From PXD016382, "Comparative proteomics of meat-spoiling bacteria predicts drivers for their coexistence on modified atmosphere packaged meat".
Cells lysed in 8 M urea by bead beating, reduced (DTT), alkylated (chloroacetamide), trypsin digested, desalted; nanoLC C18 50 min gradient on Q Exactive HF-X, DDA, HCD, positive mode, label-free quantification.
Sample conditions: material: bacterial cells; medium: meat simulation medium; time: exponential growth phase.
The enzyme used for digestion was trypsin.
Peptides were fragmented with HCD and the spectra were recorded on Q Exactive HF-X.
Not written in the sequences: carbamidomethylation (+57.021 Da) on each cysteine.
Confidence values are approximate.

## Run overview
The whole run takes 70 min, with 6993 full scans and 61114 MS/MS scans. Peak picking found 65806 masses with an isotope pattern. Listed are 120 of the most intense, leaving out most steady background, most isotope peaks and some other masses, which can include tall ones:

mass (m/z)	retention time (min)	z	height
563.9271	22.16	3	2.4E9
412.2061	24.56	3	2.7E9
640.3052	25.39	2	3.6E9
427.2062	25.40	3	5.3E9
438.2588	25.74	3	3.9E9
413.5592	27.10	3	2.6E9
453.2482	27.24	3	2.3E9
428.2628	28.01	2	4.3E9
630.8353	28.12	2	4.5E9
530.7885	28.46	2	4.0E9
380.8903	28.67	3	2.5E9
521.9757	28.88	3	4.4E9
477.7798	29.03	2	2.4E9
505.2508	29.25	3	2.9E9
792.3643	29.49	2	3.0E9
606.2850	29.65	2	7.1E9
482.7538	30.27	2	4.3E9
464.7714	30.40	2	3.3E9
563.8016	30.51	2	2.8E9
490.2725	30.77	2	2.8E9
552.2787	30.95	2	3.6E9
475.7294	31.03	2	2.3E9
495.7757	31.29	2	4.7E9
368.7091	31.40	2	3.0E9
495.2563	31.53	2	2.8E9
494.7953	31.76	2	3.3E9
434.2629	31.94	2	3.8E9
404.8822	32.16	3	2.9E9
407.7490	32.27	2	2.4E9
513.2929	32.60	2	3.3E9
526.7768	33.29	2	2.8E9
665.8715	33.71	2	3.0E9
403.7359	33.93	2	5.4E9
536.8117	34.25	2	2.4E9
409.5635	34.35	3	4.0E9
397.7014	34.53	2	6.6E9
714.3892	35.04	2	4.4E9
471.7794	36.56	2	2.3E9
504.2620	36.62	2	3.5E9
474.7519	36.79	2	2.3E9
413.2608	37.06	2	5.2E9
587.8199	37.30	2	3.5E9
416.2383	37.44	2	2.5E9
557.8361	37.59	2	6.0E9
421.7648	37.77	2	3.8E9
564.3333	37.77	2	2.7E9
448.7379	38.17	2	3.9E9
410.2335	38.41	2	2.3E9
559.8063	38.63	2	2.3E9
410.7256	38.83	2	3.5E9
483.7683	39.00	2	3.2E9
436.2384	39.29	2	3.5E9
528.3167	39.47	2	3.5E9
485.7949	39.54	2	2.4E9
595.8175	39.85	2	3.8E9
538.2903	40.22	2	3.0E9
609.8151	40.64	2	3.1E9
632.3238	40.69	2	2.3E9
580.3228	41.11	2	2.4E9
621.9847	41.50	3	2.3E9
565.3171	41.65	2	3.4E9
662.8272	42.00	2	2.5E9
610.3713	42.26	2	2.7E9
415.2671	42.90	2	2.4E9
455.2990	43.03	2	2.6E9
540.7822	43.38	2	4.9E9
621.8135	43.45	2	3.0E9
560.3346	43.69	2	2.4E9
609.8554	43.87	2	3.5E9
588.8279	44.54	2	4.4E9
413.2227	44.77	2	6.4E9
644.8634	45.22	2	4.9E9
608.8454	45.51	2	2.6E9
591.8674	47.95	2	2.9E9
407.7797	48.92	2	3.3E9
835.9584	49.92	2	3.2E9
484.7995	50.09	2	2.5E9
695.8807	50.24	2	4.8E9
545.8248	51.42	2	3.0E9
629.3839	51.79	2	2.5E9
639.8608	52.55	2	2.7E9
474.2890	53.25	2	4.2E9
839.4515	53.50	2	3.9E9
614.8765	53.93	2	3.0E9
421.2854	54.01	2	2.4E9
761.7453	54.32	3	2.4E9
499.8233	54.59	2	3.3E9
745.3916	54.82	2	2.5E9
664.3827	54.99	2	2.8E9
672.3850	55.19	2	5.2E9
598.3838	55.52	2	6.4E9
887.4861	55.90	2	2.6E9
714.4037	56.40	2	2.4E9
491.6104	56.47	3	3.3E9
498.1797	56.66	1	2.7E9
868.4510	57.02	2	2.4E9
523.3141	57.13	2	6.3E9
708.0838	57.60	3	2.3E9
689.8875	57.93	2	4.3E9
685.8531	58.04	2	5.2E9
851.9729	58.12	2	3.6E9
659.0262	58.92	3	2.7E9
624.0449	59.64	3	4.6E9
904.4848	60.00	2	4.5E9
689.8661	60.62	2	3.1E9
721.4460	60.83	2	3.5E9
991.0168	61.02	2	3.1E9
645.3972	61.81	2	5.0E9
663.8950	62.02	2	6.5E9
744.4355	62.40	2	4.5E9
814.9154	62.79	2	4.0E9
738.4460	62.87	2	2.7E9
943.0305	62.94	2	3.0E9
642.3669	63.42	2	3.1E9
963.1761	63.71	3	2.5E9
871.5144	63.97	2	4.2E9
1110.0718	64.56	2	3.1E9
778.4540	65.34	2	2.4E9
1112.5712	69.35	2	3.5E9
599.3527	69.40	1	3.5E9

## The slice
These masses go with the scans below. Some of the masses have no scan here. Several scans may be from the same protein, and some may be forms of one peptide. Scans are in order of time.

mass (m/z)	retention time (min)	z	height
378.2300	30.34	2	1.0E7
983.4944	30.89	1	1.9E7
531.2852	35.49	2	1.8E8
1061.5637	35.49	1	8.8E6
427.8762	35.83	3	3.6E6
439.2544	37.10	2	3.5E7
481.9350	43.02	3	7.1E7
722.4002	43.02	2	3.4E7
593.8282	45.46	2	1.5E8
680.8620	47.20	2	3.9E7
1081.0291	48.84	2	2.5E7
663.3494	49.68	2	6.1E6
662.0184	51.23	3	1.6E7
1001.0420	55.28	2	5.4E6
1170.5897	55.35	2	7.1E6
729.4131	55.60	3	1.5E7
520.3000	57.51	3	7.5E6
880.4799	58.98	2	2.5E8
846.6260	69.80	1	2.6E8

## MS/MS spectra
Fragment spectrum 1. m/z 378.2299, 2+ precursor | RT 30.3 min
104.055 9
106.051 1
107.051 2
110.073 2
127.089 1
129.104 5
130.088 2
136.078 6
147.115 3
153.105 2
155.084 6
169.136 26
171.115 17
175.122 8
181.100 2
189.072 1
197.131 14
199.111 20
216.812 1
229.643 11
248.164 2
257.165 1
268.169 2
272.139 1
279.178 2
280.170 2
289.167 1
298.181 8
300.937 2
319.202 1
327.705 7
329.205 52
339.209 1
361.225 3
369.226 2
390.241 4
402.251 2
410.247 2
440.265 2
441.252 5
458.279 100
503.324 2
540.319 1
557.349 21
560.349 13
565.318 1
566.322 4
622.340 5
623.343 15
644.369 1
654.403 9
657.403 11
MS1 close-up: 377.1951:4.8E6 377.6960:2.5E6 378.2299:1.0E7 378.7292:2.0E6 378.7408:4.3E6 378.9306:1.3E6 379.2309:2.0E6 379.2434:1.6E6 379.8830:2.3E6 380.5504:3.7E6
What each peak is: 171.115 a2; 175.122 y1; 181.100 b2-H2O; 199.111 b2; 229.643 y4 2+; 257.165 y2-NH3; 279.178 y5 2+; 280.170 b3-H2O; 298.181 b3; 327.705 y6 2+; 361.225 y3; 369.226 p-H2O 2+; 440.265 y4-H2O; 441.252 y4-NH3; 458.279 y4; 540.319 y5-NH3; 557.349 y5; 654.403 y6
Candidate peptides:
- TPVPSVR 99%
Protein: Hydrolase (CKN69_04515, A0A7Z8D1J3)
Probably mixed in: VPGIAATK, 2+, precursor 378.74. Ions: 147.115 y1; 197.131 b2; 248.164 y2; 319.202 y3; 390.241 y4; 503.324 y5; 560.349 y6; 657.403 y7

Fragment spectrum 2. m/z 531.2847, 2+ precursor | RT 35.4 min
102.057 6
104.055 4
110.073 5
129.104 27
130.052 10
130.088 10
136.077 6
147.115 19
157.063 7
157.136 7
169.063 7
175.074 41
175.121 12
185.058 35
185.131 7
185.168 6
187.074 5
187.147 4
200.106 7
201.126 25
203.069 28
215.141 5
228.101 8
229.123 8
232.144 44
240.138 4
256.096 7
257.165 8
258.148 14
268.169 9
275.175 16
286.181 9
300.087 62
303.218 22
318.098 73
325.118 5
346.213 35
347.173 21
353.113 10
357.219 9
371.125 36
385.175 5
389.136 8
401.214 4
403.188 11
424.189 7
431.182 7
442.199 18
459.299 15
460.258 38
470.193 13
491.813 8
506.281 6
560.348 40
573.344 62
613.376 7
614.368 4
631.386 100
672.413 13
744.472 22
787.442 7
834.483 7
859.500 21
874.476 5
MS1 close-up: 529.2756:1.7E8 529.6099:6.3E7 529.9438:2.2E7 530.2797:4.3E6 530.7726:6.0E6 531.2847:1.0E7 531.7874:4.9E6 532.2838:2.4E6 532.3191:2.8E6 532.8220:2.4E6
What each peak is: 129.104 y1-H2O; 130.088 y1-NH3; 147.115 y1; 157.136 IA-CO internal; 175.074 a2; 185.058 b2-H2O; 185.131 IA internal; 187.147 TI-CO internal; 200.106 AQ internal; 201.126 DI-CO internal; 203.069 b2; 215.141 TI internal; 229.123 DI internal; 257.165 y2-H2O; 258.148 y2-NH3; 268.169 IAT-H2O internal; 275.175 y2; 286.181 IAT internal; 300.087 b3-H2O; 318.098 b3; 346.213 y3; 357.219 ATIA internal; 403.188 a4; 431.182 b4; 459.299 y4; 560.348 y5; 613.376 y6-H2O; 631.386 y6; 744.472 y7; 859.500 y8
Candidate peptides:
- DSDIATIAQK 99%
Protein: Probable succinyl-diaminopimelate desuccinylase (CKN69_00170, A0A7Z8G6Y6)

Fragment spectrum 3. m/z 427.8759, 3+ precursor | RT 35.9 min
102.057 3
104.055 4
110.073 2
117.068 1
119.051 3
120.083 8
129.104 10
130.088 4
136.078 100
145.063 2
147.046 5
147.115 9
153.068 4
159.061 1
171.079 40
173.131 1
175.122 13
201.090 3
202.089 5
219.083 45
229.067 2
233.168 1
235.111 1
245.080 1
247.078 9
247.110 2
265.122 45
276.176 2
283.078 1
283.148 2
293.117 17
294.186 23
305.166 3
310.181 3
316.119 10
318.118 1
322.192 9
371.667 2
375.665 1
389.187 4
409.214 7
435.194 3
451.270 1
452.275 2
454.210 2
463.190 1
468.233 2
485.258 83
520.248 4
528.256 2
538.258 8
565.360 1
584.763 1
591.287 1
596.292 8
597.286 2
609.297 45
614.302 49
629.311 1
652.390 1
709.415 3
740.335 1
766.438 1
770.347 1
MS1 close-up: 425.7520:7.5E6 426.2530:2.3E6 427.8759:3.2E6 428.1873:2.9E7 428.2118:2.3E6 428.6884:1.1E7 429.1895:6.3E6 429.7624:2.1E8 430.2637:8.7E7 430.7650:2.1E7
What each peak is: 102.057 Imm-E; 104.055 Imm-M; 110.073 Imm-H; 120.083 Imm-F; 129.104 y1-H2O; 130.088 y1-NH3; 136.078 Imm-Y; 147.115 y1; 233.168 a2; 310.181 y2; 454.210 y7 2+; 584.763 y9 2+; 770.347 y6
Candidate peptides:
- LFNHMEAEYK 98%
Protein: Hydrolase (CKN69_04515, A0A7Z8D1J3)
Probably mixed in: DMAEDFK, 2+, precursor 428.19. Ions: 247.078 b2; 294.186 y2; 318.118 b3; 409.214 y3; 538.258 y4; 609.297 y5; 740.335 y6

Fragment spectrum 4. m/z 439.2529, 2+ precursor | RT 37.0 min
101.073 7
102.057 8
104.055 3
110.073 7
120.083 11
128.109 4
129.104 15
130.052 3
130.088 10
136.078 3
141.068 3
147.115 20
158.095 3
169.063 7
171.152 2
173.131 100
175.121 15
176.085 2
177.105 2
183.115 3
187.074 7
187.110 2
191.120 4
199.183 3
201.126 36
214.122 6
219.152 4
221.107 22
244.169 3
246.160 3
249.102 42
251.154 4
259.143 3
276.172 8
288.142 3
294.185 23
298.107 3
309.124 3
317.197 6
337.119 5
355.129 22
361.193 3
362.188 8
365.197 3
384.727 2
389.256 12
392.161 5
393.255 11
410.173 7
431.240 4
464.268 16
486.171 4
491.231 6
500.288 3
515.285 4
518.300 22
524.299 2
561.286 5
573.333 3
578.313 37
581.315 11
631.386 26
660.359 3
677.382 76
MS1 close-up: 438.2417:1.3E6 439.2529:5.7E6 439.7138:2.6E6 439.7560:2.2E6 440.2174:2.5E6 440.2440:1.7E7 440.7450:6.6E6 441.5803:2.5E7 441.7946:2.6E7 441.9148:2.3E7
What each peak is: none
Candidate peptides: no peptide assigned

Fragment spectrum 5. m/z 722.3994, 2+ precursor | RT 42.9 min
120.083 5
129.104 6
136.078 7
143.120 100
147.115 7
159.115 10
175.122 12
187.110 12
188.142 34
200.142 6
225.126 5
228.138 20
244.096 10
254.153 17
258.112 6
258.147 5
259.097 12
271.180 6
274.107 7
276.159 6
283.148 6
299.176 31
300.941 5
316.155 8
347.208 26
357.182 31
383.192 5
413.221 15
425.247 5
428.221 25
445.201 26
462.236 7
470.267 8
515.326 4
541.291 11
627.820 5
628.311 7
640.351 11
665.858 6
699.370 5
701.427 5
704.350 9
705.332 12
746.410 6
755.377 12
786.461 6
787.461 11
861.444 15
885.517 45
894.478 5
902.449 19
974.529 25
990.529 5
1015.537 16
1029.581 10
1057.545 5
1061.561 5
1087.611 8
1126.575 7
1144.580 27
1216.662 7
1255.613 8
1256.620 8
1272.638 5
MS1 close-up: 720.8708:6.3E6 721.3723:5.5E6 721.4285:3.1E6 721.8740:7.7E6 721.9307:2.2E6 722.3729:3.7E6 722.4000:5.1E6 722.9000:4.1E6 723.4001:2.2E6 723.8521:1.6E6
What each peak is: 129.104 y1-H2O; 147.115 y1; 200.142 a2; 228.138 b2; 258.147 y2-H2O; 276.159 y2; 357.182 b3; 470.267 b4; 665.858 y11 2+; 746.410 y6; 861.444 y7; 974.529 y8; 1087.611 y9; 1216.662 y10
Candidate peptides:
- LNEIIDDLNKEK 99%
Protein: Probable succinyl-diaminopimelate desuccinylase (CKN69_00170, A0A7Z8G6Y6)
Probably mixed in: SVEEIPSPVTGTVK, 2+, precursor 721.90. Ions: 187.110 b2; 316.155 b3; 445.201 b4; 701.427 y7; 885.517 y9

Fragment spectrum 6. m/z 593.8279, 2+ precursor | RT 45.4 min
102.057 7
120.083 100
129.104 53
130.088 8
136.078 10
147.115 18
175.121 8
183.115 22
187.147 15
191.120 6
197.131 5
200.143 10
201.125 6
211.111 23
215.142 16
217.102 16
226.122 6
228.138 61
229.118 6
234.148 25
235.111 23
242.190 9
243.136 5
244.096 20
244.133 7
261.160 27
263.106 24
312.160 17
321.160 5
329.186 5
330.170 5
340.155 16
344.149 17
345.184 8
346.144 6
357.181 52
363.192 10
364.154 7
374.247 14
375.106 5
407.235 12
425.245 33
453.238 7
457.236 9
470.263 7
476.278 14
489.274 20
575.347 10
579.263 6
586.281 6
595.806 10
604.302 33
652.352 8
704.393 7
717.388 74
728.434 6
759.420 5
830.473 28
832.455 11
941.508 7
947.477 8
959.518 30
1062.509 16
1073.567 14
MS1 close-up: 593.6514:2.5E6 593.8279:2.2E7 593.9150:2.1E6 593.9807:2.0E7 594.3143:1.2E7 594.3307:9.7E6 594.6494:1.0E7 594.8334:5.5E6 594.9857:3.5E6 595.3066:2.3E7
Against scan 5, this peptide measures about 257.14 Da lighter. The peaks in common include scan 5's b2, b3, b4 and y1. Moved by the same mass: that scan's y6 to 489.274 (y4 here), y7 to 604.302 (y5 here), y8 to 717.388 (y6 here), y9 to 830.473 (y7 here), y10 to 959.518 (y8 here).
What each peak is: 102.057 Imm-E; 129.104 y1-H2O; 130.088 y1-NH3; 147.115 y1; 200.143 a2; 211.111 b2-NH3; 215.142 EI-CO internal; 228.138 b2; 243.136 EI internal; 244.096 NE internal; 244.133 y2-NH3; 261.160 y2; 329.186 a3; 340.155 b3-NH3; 344.149 IDD internal; 357.181 b3; 374.247 y3; 453.238 b4-NH3; 457.236 IIDD internal; 470.263 b4; 489.274 y4; 604.302 y5; 717.388 y6; 830.473 y7; 941.508 y8-H2O; 959.518 y8; 1073.567 y9
Candidate peptides:
- LNEIIDDLNK 99%
Protein: Probable succinyl-diaminopimelate desuccinylase (CKN69_00170, A0A7Z8G6Y6)

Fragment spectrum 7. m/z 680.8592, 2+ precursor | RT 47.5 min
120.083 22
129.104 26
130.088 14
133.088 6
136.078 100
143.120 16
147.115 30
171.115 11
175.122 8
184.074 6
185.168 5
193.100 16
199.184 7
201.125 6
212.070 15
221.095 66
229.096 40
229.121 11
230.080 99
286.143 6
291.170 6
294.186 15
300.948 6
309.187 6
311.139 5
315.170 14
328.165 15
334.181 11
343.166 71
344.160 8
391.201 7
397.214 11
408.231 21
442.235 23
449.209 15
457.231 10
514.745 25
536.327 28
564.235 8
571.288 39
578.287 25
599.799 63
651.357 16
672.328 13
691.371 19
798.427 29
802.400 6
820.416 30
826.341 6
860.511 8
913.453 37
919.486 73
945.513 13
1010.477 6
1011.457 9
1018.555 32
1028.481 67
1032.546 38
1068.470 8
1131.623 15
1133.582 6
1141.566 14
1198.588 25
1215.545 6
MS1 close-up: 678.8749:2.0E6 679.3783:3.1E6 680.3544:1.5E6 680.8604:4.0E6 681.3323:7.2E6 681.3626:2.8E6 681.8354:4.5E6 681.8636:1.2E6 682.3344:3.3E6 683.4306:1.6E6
What each peak is: 129.104 y1-H2O; 130.088 y1-NH3; 147.115 y1; 212.070 b2-H2O; 230.080 b2; 291.170 y3; 315.170 a3; 343.166 b3; 442.235 b4; 578.287 y6; 691.371 y7; 802.400 y8-H2O; 820.416 y8; 919.486 y9; 1018.555 y10
Candidate peptides:
- DNLVVEIGTEGSK 99%
Protein: Probable succinyl-diaminopimelate desuccinylase (CKN69_00170, A0A7Z8G6Y6)
Probably mixed in: YGLDDFDKNFK, 2+, precursor 681.33. Ions: 221.095 b2; 294.186 y2; 334.181 b3; 408.231 y3; 449.209 b4; 536.327 y4; 564.235 b5; 651.357 y5; 798.427 y6; 826.341 b7; 913.453 y7; 1028.481 y8; 1068.470 b9; 1141.566 y9; 1198.588 y10; 1215.545 b10

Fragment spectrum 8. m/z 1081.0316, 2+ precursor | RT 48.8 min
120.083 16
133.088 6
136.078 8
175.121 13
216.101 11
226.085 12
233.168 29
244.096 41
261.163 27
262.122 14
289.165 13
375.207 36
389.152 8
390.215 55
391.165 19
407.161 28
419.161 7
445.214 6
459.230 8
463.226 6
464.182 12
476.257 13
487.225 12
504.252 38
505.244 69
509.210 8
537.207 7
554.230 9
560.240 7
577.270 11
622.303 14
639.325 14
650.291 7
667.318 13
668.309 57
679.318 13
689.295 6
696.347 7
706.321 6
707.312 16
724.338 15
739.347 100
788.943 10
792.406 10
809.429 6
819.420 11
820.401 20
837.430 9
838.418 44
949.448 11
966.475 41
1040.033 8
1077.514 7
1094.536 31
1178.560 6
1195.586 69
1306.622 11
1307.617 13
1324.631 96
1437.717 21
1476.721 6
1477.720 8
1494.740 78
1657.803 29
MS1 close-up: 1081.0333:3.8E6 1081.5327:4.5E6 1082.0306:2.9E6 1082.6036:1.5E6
What each peak is: 120.083 Imm-F; 136.078 Imm-Y; 175.121 y1; 216.101 TN internal; 226.085 NE-H2O internal; 233.168 a2; 244.096 NE internal; 261.163 b2; 262.122 FN internal; 289.165 y2; 375.207 b3; 389.152 NEY-H2O internal; 390.215 y3; 391.165 FNE internal; 407.161 NEY internal; 463.226 EYGI internal; 464.182 NEYG internal; 476.257 a4; 487.225 b4-NH3; 504.252 b4; 505.244 y4; 554.230 FNEY internal; 639.325 a5; 650.291 b5-NH3; 667.318 b5; 668.309 y5; 696.347 a6; 707.312 b6-NH3; 724.338 b6; 739.347 y6; 809.429 a7; 819.420 b7-H2O; 820.401 b7-NH3; 837.430 b7; 838.418 y7; 949.448 b8-NH3; 966.475 b8; 1077.514 y9-NH3; 1094.536 y9; 1178.560 y10-NH3; 1195.586 b10; 1306.622 y11-H2O; 1307.617 y11-H2O isotope; 1324.631 y11; 1437.717 y12; 1476.721 b13-NH3; 1477.720 y13-NH3; 1494.740 y13; 1657.803 y14
Candidate peptides:
- LFNEYGIETQQVAYDTNR 99%
Protein: Probable succinyl-diaminopimelate desuccinylase (CKN69_00170, A0A7Z8G6Y6)

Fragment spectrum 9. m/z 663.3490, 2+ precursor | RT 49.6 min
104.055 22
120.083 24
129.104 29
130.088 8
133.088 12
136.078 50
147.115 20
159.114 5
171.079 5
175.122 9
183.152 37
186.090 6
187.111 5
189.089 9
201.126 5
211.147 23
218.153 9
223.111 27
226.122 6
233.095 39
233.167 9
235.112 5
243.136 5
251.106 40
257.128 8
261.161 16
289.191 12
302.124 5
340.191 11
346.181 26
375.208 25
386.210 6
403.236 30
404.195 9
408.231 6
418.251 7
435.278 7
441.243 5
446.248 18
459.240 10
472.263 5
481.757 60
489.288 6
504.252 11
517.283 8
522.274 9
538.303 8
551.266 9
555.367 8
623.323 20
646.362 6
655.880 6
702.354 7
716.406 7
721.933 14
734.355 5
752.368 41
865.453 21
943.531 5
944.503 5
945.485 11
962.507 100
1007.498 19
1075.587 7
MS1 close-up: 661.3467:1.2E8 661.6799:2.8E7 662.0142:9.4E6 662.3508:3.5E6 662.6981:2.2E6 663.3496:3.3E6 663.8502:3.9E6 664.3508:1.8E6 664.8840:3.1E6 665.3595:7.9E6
What each peak is: 120.083 Imm-F; 129.104 y1-H2O; 130.088 y1-NH3; 136.078 Imm-Y; 147.115 y1; 183.152 LP-CO internal; 201.126 SL internal; 211.147 LP internal; 223.111 a2; 233.095 b2-H2O; 243.136 IE internal; 251.106 b2; 261.161 y2; 340.191 PIE internal; 346.181 b3-H2O; 408.231 y3; 441.243 PIET internal; 481.757 y8 2+; 522.274 y4; 538.303 y9 2+; 623.323 y5; 702.354 PIETNF internal; 734.355 y6-H2O; 752.368 y6; 865.453 y7; 944.503 y8-H2O; 945.485 y8-NH3; 962.507 y8; 1075.587 y9
Candidate peptides:
- YSLPIETNFNK 99%
Protein: Hydrolase (CKN69_04515, A0A7Z8D1J3)

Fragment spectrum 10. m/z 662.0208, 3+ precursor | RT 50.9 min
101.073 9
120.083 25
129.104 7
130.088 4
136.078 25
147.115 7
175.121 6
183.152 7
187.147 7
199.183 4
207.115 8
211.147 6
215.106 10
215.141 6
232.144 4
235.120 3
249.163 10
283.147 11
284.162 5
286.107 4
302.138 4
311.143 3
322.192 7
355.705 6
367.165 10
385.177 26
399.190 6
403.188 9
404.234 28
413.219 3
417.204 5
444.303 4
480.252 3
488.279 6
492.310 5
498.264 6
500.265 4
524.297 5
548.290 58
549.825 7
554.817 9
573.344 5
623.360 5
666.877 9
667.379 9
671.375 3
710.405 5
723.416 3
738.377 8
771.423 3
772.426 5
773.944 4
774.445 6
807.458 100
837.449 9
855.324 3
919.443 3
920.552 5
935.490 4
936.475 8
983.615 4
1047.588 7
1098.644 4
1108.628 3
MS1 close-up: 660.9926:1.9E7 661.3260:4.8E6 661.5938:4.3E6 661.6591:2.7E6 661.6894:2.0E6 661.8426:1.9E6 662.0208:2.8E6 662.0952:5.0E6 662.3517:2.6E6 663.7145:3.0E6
What each peak is: none
Candidate peptides: no peptide assigned

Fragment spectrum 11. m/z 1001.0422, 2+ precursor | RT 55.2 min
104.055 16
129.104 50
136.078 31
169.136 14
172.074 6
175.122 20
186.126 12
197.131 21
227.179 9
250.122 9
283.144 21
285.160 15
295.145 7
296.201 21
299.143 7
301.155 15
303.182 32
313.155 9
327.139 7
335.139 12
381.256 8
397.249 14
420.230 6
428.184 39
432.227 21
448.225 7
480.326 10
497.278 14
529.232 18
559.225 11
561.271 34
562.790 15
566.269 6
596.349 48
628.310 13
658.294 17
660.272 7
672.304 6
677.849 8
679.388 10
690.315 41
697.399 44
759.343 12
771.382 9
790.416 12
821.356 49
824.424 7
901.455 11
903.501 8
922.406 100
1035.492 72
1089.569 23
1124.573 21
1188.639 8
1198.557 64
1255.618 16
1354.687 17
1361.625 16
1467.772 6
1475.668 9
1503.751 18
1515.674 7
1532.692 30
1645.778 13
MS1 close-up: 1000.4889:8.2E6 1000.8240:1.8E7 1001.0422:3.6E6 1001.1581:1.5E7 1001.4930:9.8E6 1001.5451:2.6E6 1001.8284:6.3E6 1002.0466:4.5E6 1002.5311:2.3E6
What each peak is: 175.122 y1; 227.179 b2; 381.256 b4-H2O; 480.326 b5-H2O; 790.416 y7; 903.501 y8; 1089.569 y10; 1188.639 y11; 1503.751 y14
Candidate peptides:
- LLATVGEEVGELGSEQLTR 90%
Protein: Probable succinyl-diaminopimelate desuccinylase (CKN69_00170, A0A7Z8G6Y6)
Probably mixed in: DGKPVVTPSQDMVLGNYYLTMEEEQR, 3+, precursor 1000.49. Ions: 301.155 b3; 303.182 y2; 432.227 y3; 497.278 b5; 561.271 y4; 596.349 b6; 690.315 y5; 697.399 b7; 821.356 y6; 922.406 y7; 1035.492 y8; 1124.573 b11; 1198.557 y9; 1255.618 b12; 1354.687 b13; 1361.625 y10; 1467.772 b14; 1475.668 y11; 1532.692 y12; 1645.778 y13

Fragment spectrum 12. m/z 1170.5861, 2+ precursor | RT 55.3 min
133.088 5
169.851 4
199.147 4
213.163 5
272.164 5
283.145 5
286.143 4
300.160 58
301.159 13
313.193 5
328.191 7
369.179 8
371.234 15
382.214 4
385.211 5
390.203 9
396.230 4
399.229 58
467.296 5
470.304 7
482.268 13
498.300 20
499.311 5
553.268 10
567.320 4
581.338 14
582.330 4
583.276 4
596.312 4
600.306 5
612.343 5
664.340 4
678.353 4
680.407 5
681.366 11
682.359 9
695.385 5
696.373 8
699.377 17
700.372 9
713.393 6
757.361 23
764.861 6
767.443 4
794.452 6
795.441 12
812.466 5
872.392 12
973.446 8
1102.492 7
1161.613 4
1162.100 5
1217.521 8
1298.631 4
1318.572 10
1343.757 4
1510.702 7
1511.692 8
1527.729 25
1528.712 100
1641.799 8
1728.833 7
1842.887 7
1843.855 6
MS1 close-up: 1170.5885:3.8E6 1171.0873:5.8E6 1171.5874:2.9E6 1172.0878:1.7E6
What each peak is: none
Candidate peptides: none found

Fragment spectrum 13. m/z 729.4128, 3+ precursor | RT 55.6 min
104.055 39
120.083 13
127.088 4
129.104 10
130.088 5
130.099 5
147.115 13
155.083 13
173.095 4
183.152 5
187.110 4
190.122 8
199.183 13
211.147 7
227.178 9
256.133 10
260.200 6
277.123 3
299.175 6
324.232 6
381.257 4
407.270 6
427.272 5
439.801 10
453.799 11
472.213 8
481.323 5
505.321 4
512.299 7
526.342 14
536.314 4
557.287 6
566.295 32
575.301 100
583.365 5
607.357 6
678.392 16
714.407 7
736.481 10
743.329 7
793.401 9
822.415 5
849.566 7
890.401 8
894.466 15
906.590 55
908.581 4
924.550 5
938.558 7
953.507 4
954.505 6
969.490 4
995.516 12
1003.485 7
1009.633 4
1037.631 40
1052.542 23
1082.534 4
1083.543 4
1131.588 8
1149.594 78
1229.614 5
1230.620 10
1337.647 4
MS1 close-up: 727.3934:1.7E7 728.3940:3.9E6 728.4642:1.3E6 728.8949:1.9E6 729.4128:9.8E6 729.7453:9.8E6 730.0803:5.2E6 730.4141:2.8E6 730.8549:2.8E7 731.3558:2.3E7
What each peak is: 104.055 Imm-M; 120.083 Imm-F; 127.088 PG-CO internal; 129.104 y1-H2O; 130.088 y1-NH3; 147.115 y1; 155.083 PG internal; 183.152 PL-CO internal; 199.183 LL-CO internal; 211.147 PL internal; 227.178 LL internal; 256.133 PGT internal; 260.200 y2; 277.123 EF internal; 299.175 b3; 324.232 PLL internal; 381.257 PLLG internal; 407.270 y3; 427.272 b4; 453.799 b9 2+; 472.213 PGTTD internal; 512.299 PLLGM internal; 526.342 b5; 536.314 y4; 566.295 y11-H2O 2+; 575.301 y11 2+; 607.357 y5; 678.392 y6; 736.481 b7; 849.566 b8; 894.466 y8; 906.590 b9; 995.516 y9; 1009.633 a10; 1037.631 b10; 1052.542 y10; 1131.588 y11-H2O; 1149.594 y11; 1337.647 y13
Candidate peptides:
- IGQKVPLLGMPGTTDAAEFIK 99%
Protein: Probable succinyl-diaminopimelate desuccinylase (CKN69_00170, A0A7Z8G6Y6)

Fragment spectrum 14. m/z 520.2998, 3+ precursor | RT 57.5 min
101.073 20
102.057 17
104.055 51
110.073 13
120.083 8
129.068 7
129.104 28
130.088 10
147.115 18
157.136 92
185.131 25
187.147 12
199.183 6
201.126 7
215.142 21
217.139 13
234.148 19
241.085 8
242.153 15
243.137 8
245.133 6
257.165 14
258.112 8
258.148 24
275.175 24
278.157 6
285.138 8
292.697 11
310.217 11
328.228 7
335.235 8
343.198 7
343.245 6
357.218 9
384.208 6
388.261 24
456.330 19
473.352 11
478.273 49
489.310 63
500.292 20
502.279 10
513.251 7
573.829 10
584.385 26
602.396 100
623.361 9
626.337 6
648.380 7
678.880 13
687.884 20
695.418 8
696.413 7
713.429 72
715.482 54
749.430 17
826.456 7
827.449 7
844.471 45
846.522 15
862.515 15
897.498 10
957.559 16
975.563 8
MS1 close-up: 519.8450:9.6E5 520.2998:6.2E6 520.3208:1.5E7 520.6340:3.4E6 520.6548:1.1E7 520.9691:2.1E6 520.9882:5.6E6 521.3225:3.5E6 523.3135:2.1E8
What each peak is: 102.057 Imm-E; 110.073 Imm-H; 120.083 Imm-F; 129.104 y1-H2O; 130.088 y1-NH3; 147.115 y1; 157.136 a2; 185.131 b2; 234.148 y2; 384.208 VFH internal; 478.273 y4; 500.292 y9 2+; 513.251 EVFH internal; 573.829 y10 2+; 623.361 y11 2+; 648.380 y6; 678.880 y12-H2O 2+; 687.884 y12 2+; 749.430 y7; 862.515 y8
Candidate peptides:
- ALEVFHLTGIPFSK 99%
Protein: tRNA dimethylallyltransferase (miaA, A0A7Z8CZ84)
Probably mixed in: KLTIQEMILTLQK, 3+, precursor 520.32. Ions: 275.175 y2; 388.261 y3; 489.310 y4; 584.385 b5; 602.396 y5; 713.429 b6; 715.482 y6; 844.471 b7; 846.522 y7; 957.559 b8; 975.563 y8

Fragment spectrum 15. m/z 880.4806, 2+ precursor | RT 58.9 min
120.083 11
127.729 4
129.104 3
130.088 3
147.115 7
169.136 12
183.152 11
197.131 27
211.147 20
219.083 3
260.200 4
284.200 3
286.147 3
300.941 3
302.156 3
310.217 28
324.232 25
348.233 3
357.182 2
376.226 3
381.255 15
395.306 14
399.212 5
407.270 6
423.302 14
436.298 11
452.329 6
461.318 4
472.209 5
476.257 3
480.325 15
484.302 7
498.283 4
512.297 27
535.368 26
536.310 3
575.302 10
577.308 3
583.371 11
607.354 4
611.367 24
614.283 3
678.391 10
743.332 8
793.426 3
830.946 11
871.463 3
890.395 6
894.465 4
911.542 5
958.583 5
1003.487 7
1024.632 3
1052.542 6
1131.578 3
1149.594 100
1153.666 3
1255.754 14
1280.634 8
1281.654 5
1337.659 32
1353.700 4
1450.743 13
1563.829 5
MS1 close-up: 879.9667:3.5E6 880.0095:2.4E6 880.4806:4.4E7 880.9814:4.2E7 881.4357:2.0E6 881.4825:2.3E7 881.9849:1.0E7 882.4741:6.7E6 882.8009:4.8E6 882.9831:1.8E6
Compared with scan 13, this peptide measures about 426.27 Da lighter. Shared peaks include that scan's y4, y5, y6, y8, y10, y11, y11 2+ and y13. Shifted by that mass: that scan's b7 to 310.217 (b3 here), b8 to 423.302 (b4 here), b9 to 480.325 (b5 here), b10 to 611.367 (b6 here).
What each peak is: 120.083 Imm-F; 129.104 y1-H2O; 130.088 y1-NH3; 147.115 y1; 169.136 a2; 183.152 PL-CO internal; 197.131 b2; 211.147 PL internal; 260.200 y2; 284.200 LLG internal; 302.156 LGM internal; 310.217 b3; 324.232 PLL internal; 357.182 PGTT internal; 381.255 PLLG internal; 395.306 a4; 399.212 LGMP internal; 407.270 y3; 423.302 b4; 452.329 a5; 472.209 PGTTD internal; 480.325 b5; 512.297 PLLGM internal; 536.310 y4; 575.302 y11 2+; 583.371 a6; 607.354 y5; 611.367 b6; 678.391 y6; 793.426 y7; 830.946 y16 2+; 894.465 y8; 1052.542 y10; 1131.578 y11-H2O; 1149.594 y11; 1280.634 y12; 1337.659 y13; 1353.700 b14; 1450.743 y14; 1563.829 y15
Candidate peptides:
- VPLLGMPGTTDAAEFIK 99%
Protein: Probable succinyl-diaminopimelate desuccinylase (CKN69_00170, A0A7Z8G6Y6)

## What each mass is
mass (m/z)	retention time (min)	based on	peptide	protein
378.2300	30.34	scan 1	TPVPSVR	Hydrolase (A0A7Z8D1J3)
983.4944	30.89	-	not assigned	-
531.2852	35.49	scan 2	DSDIATIAQK	Probable succinyl-diaminopimelate desuccinylase (A0A7Z8G6Y6)
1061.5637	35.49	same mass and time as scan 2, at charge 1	DSDIATIAQK	Probable succinyl-diaminopimelate desuccinylase (A0A7Z8G6Y6)
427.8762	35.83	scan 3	LFNHMEAEYK	Hydrolase (A0A7Z8D1J3)
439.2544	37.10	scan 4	not assigned	-
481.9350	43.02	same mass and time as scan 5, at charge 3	LNEIIDDLNKEK	Probable succinyl-diaminopimelate desuccinylase (A0A7Z8G6Y6)
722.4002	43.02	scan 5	LNEIIDDLNKEK	Probable succinyl-diaminopimelate desuccinylase (A0A7Z8G6Y6)
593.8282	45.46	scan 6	LNEIIDDLNK	Probable succinyl-diaminopimelate desuccinylase (A0A7Z8G6Y6)
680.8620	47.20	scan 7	DNLVVEIGTEGSK	Probable succinyl-diaminopimelate desuccinylase (A0A7Z8G6Y6)
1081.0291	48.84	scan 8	LFNEYGIETQQVAYDTNR	Probable succinyl-diaminopimelate desuccinylase (A0A7Z8G6Y6)
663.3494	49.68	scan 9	YSLPIETNFNK	Hydrolase (A0A7Z8D1J3)
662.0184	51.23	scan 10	not assigned	-
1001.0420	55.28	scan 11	LLATVGEEVGELGSEQLTR	Probable succinyl-diaminopimelate desuccinylase (A0A7Z8G6Y6)
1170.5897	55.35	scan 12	not assigned	-
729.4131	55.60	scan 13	IGQKVPLLGMPGTTDAAEFIK	Probable succinyl-diaminopimelate desuccinylase (A0A7Z8G6Y6)
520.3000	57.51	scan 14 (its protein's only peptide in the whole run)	ALEVFHLTGIPFSK	miaA (rests on one peptide)
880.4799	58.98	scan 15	VPLLGMPGTTDAAEFIK	Probable succinyl-diaminopimelate desuccinylase (A0A7Z8G6Y6)
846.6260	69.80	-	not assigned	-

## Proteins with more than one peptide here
- Scans 1, 3 and 9: 3 peptides of Hydrolase (CKN69_04515, A0A7Z8D1J3). These scans cover residues 181-191, 236-245 and 301-307 of its 359 residues.
- Scans 2, 5, 6, 7, 8, 11, 13 and 15: 8 peptides of Probable succinyl-diaminopimelate desuccinylase (CKN69_00170, A0A7Z8G6Y6). These scans cover residues 33-63, 131-149, 268-279, 299-308 and 314-334 of its 380 residues.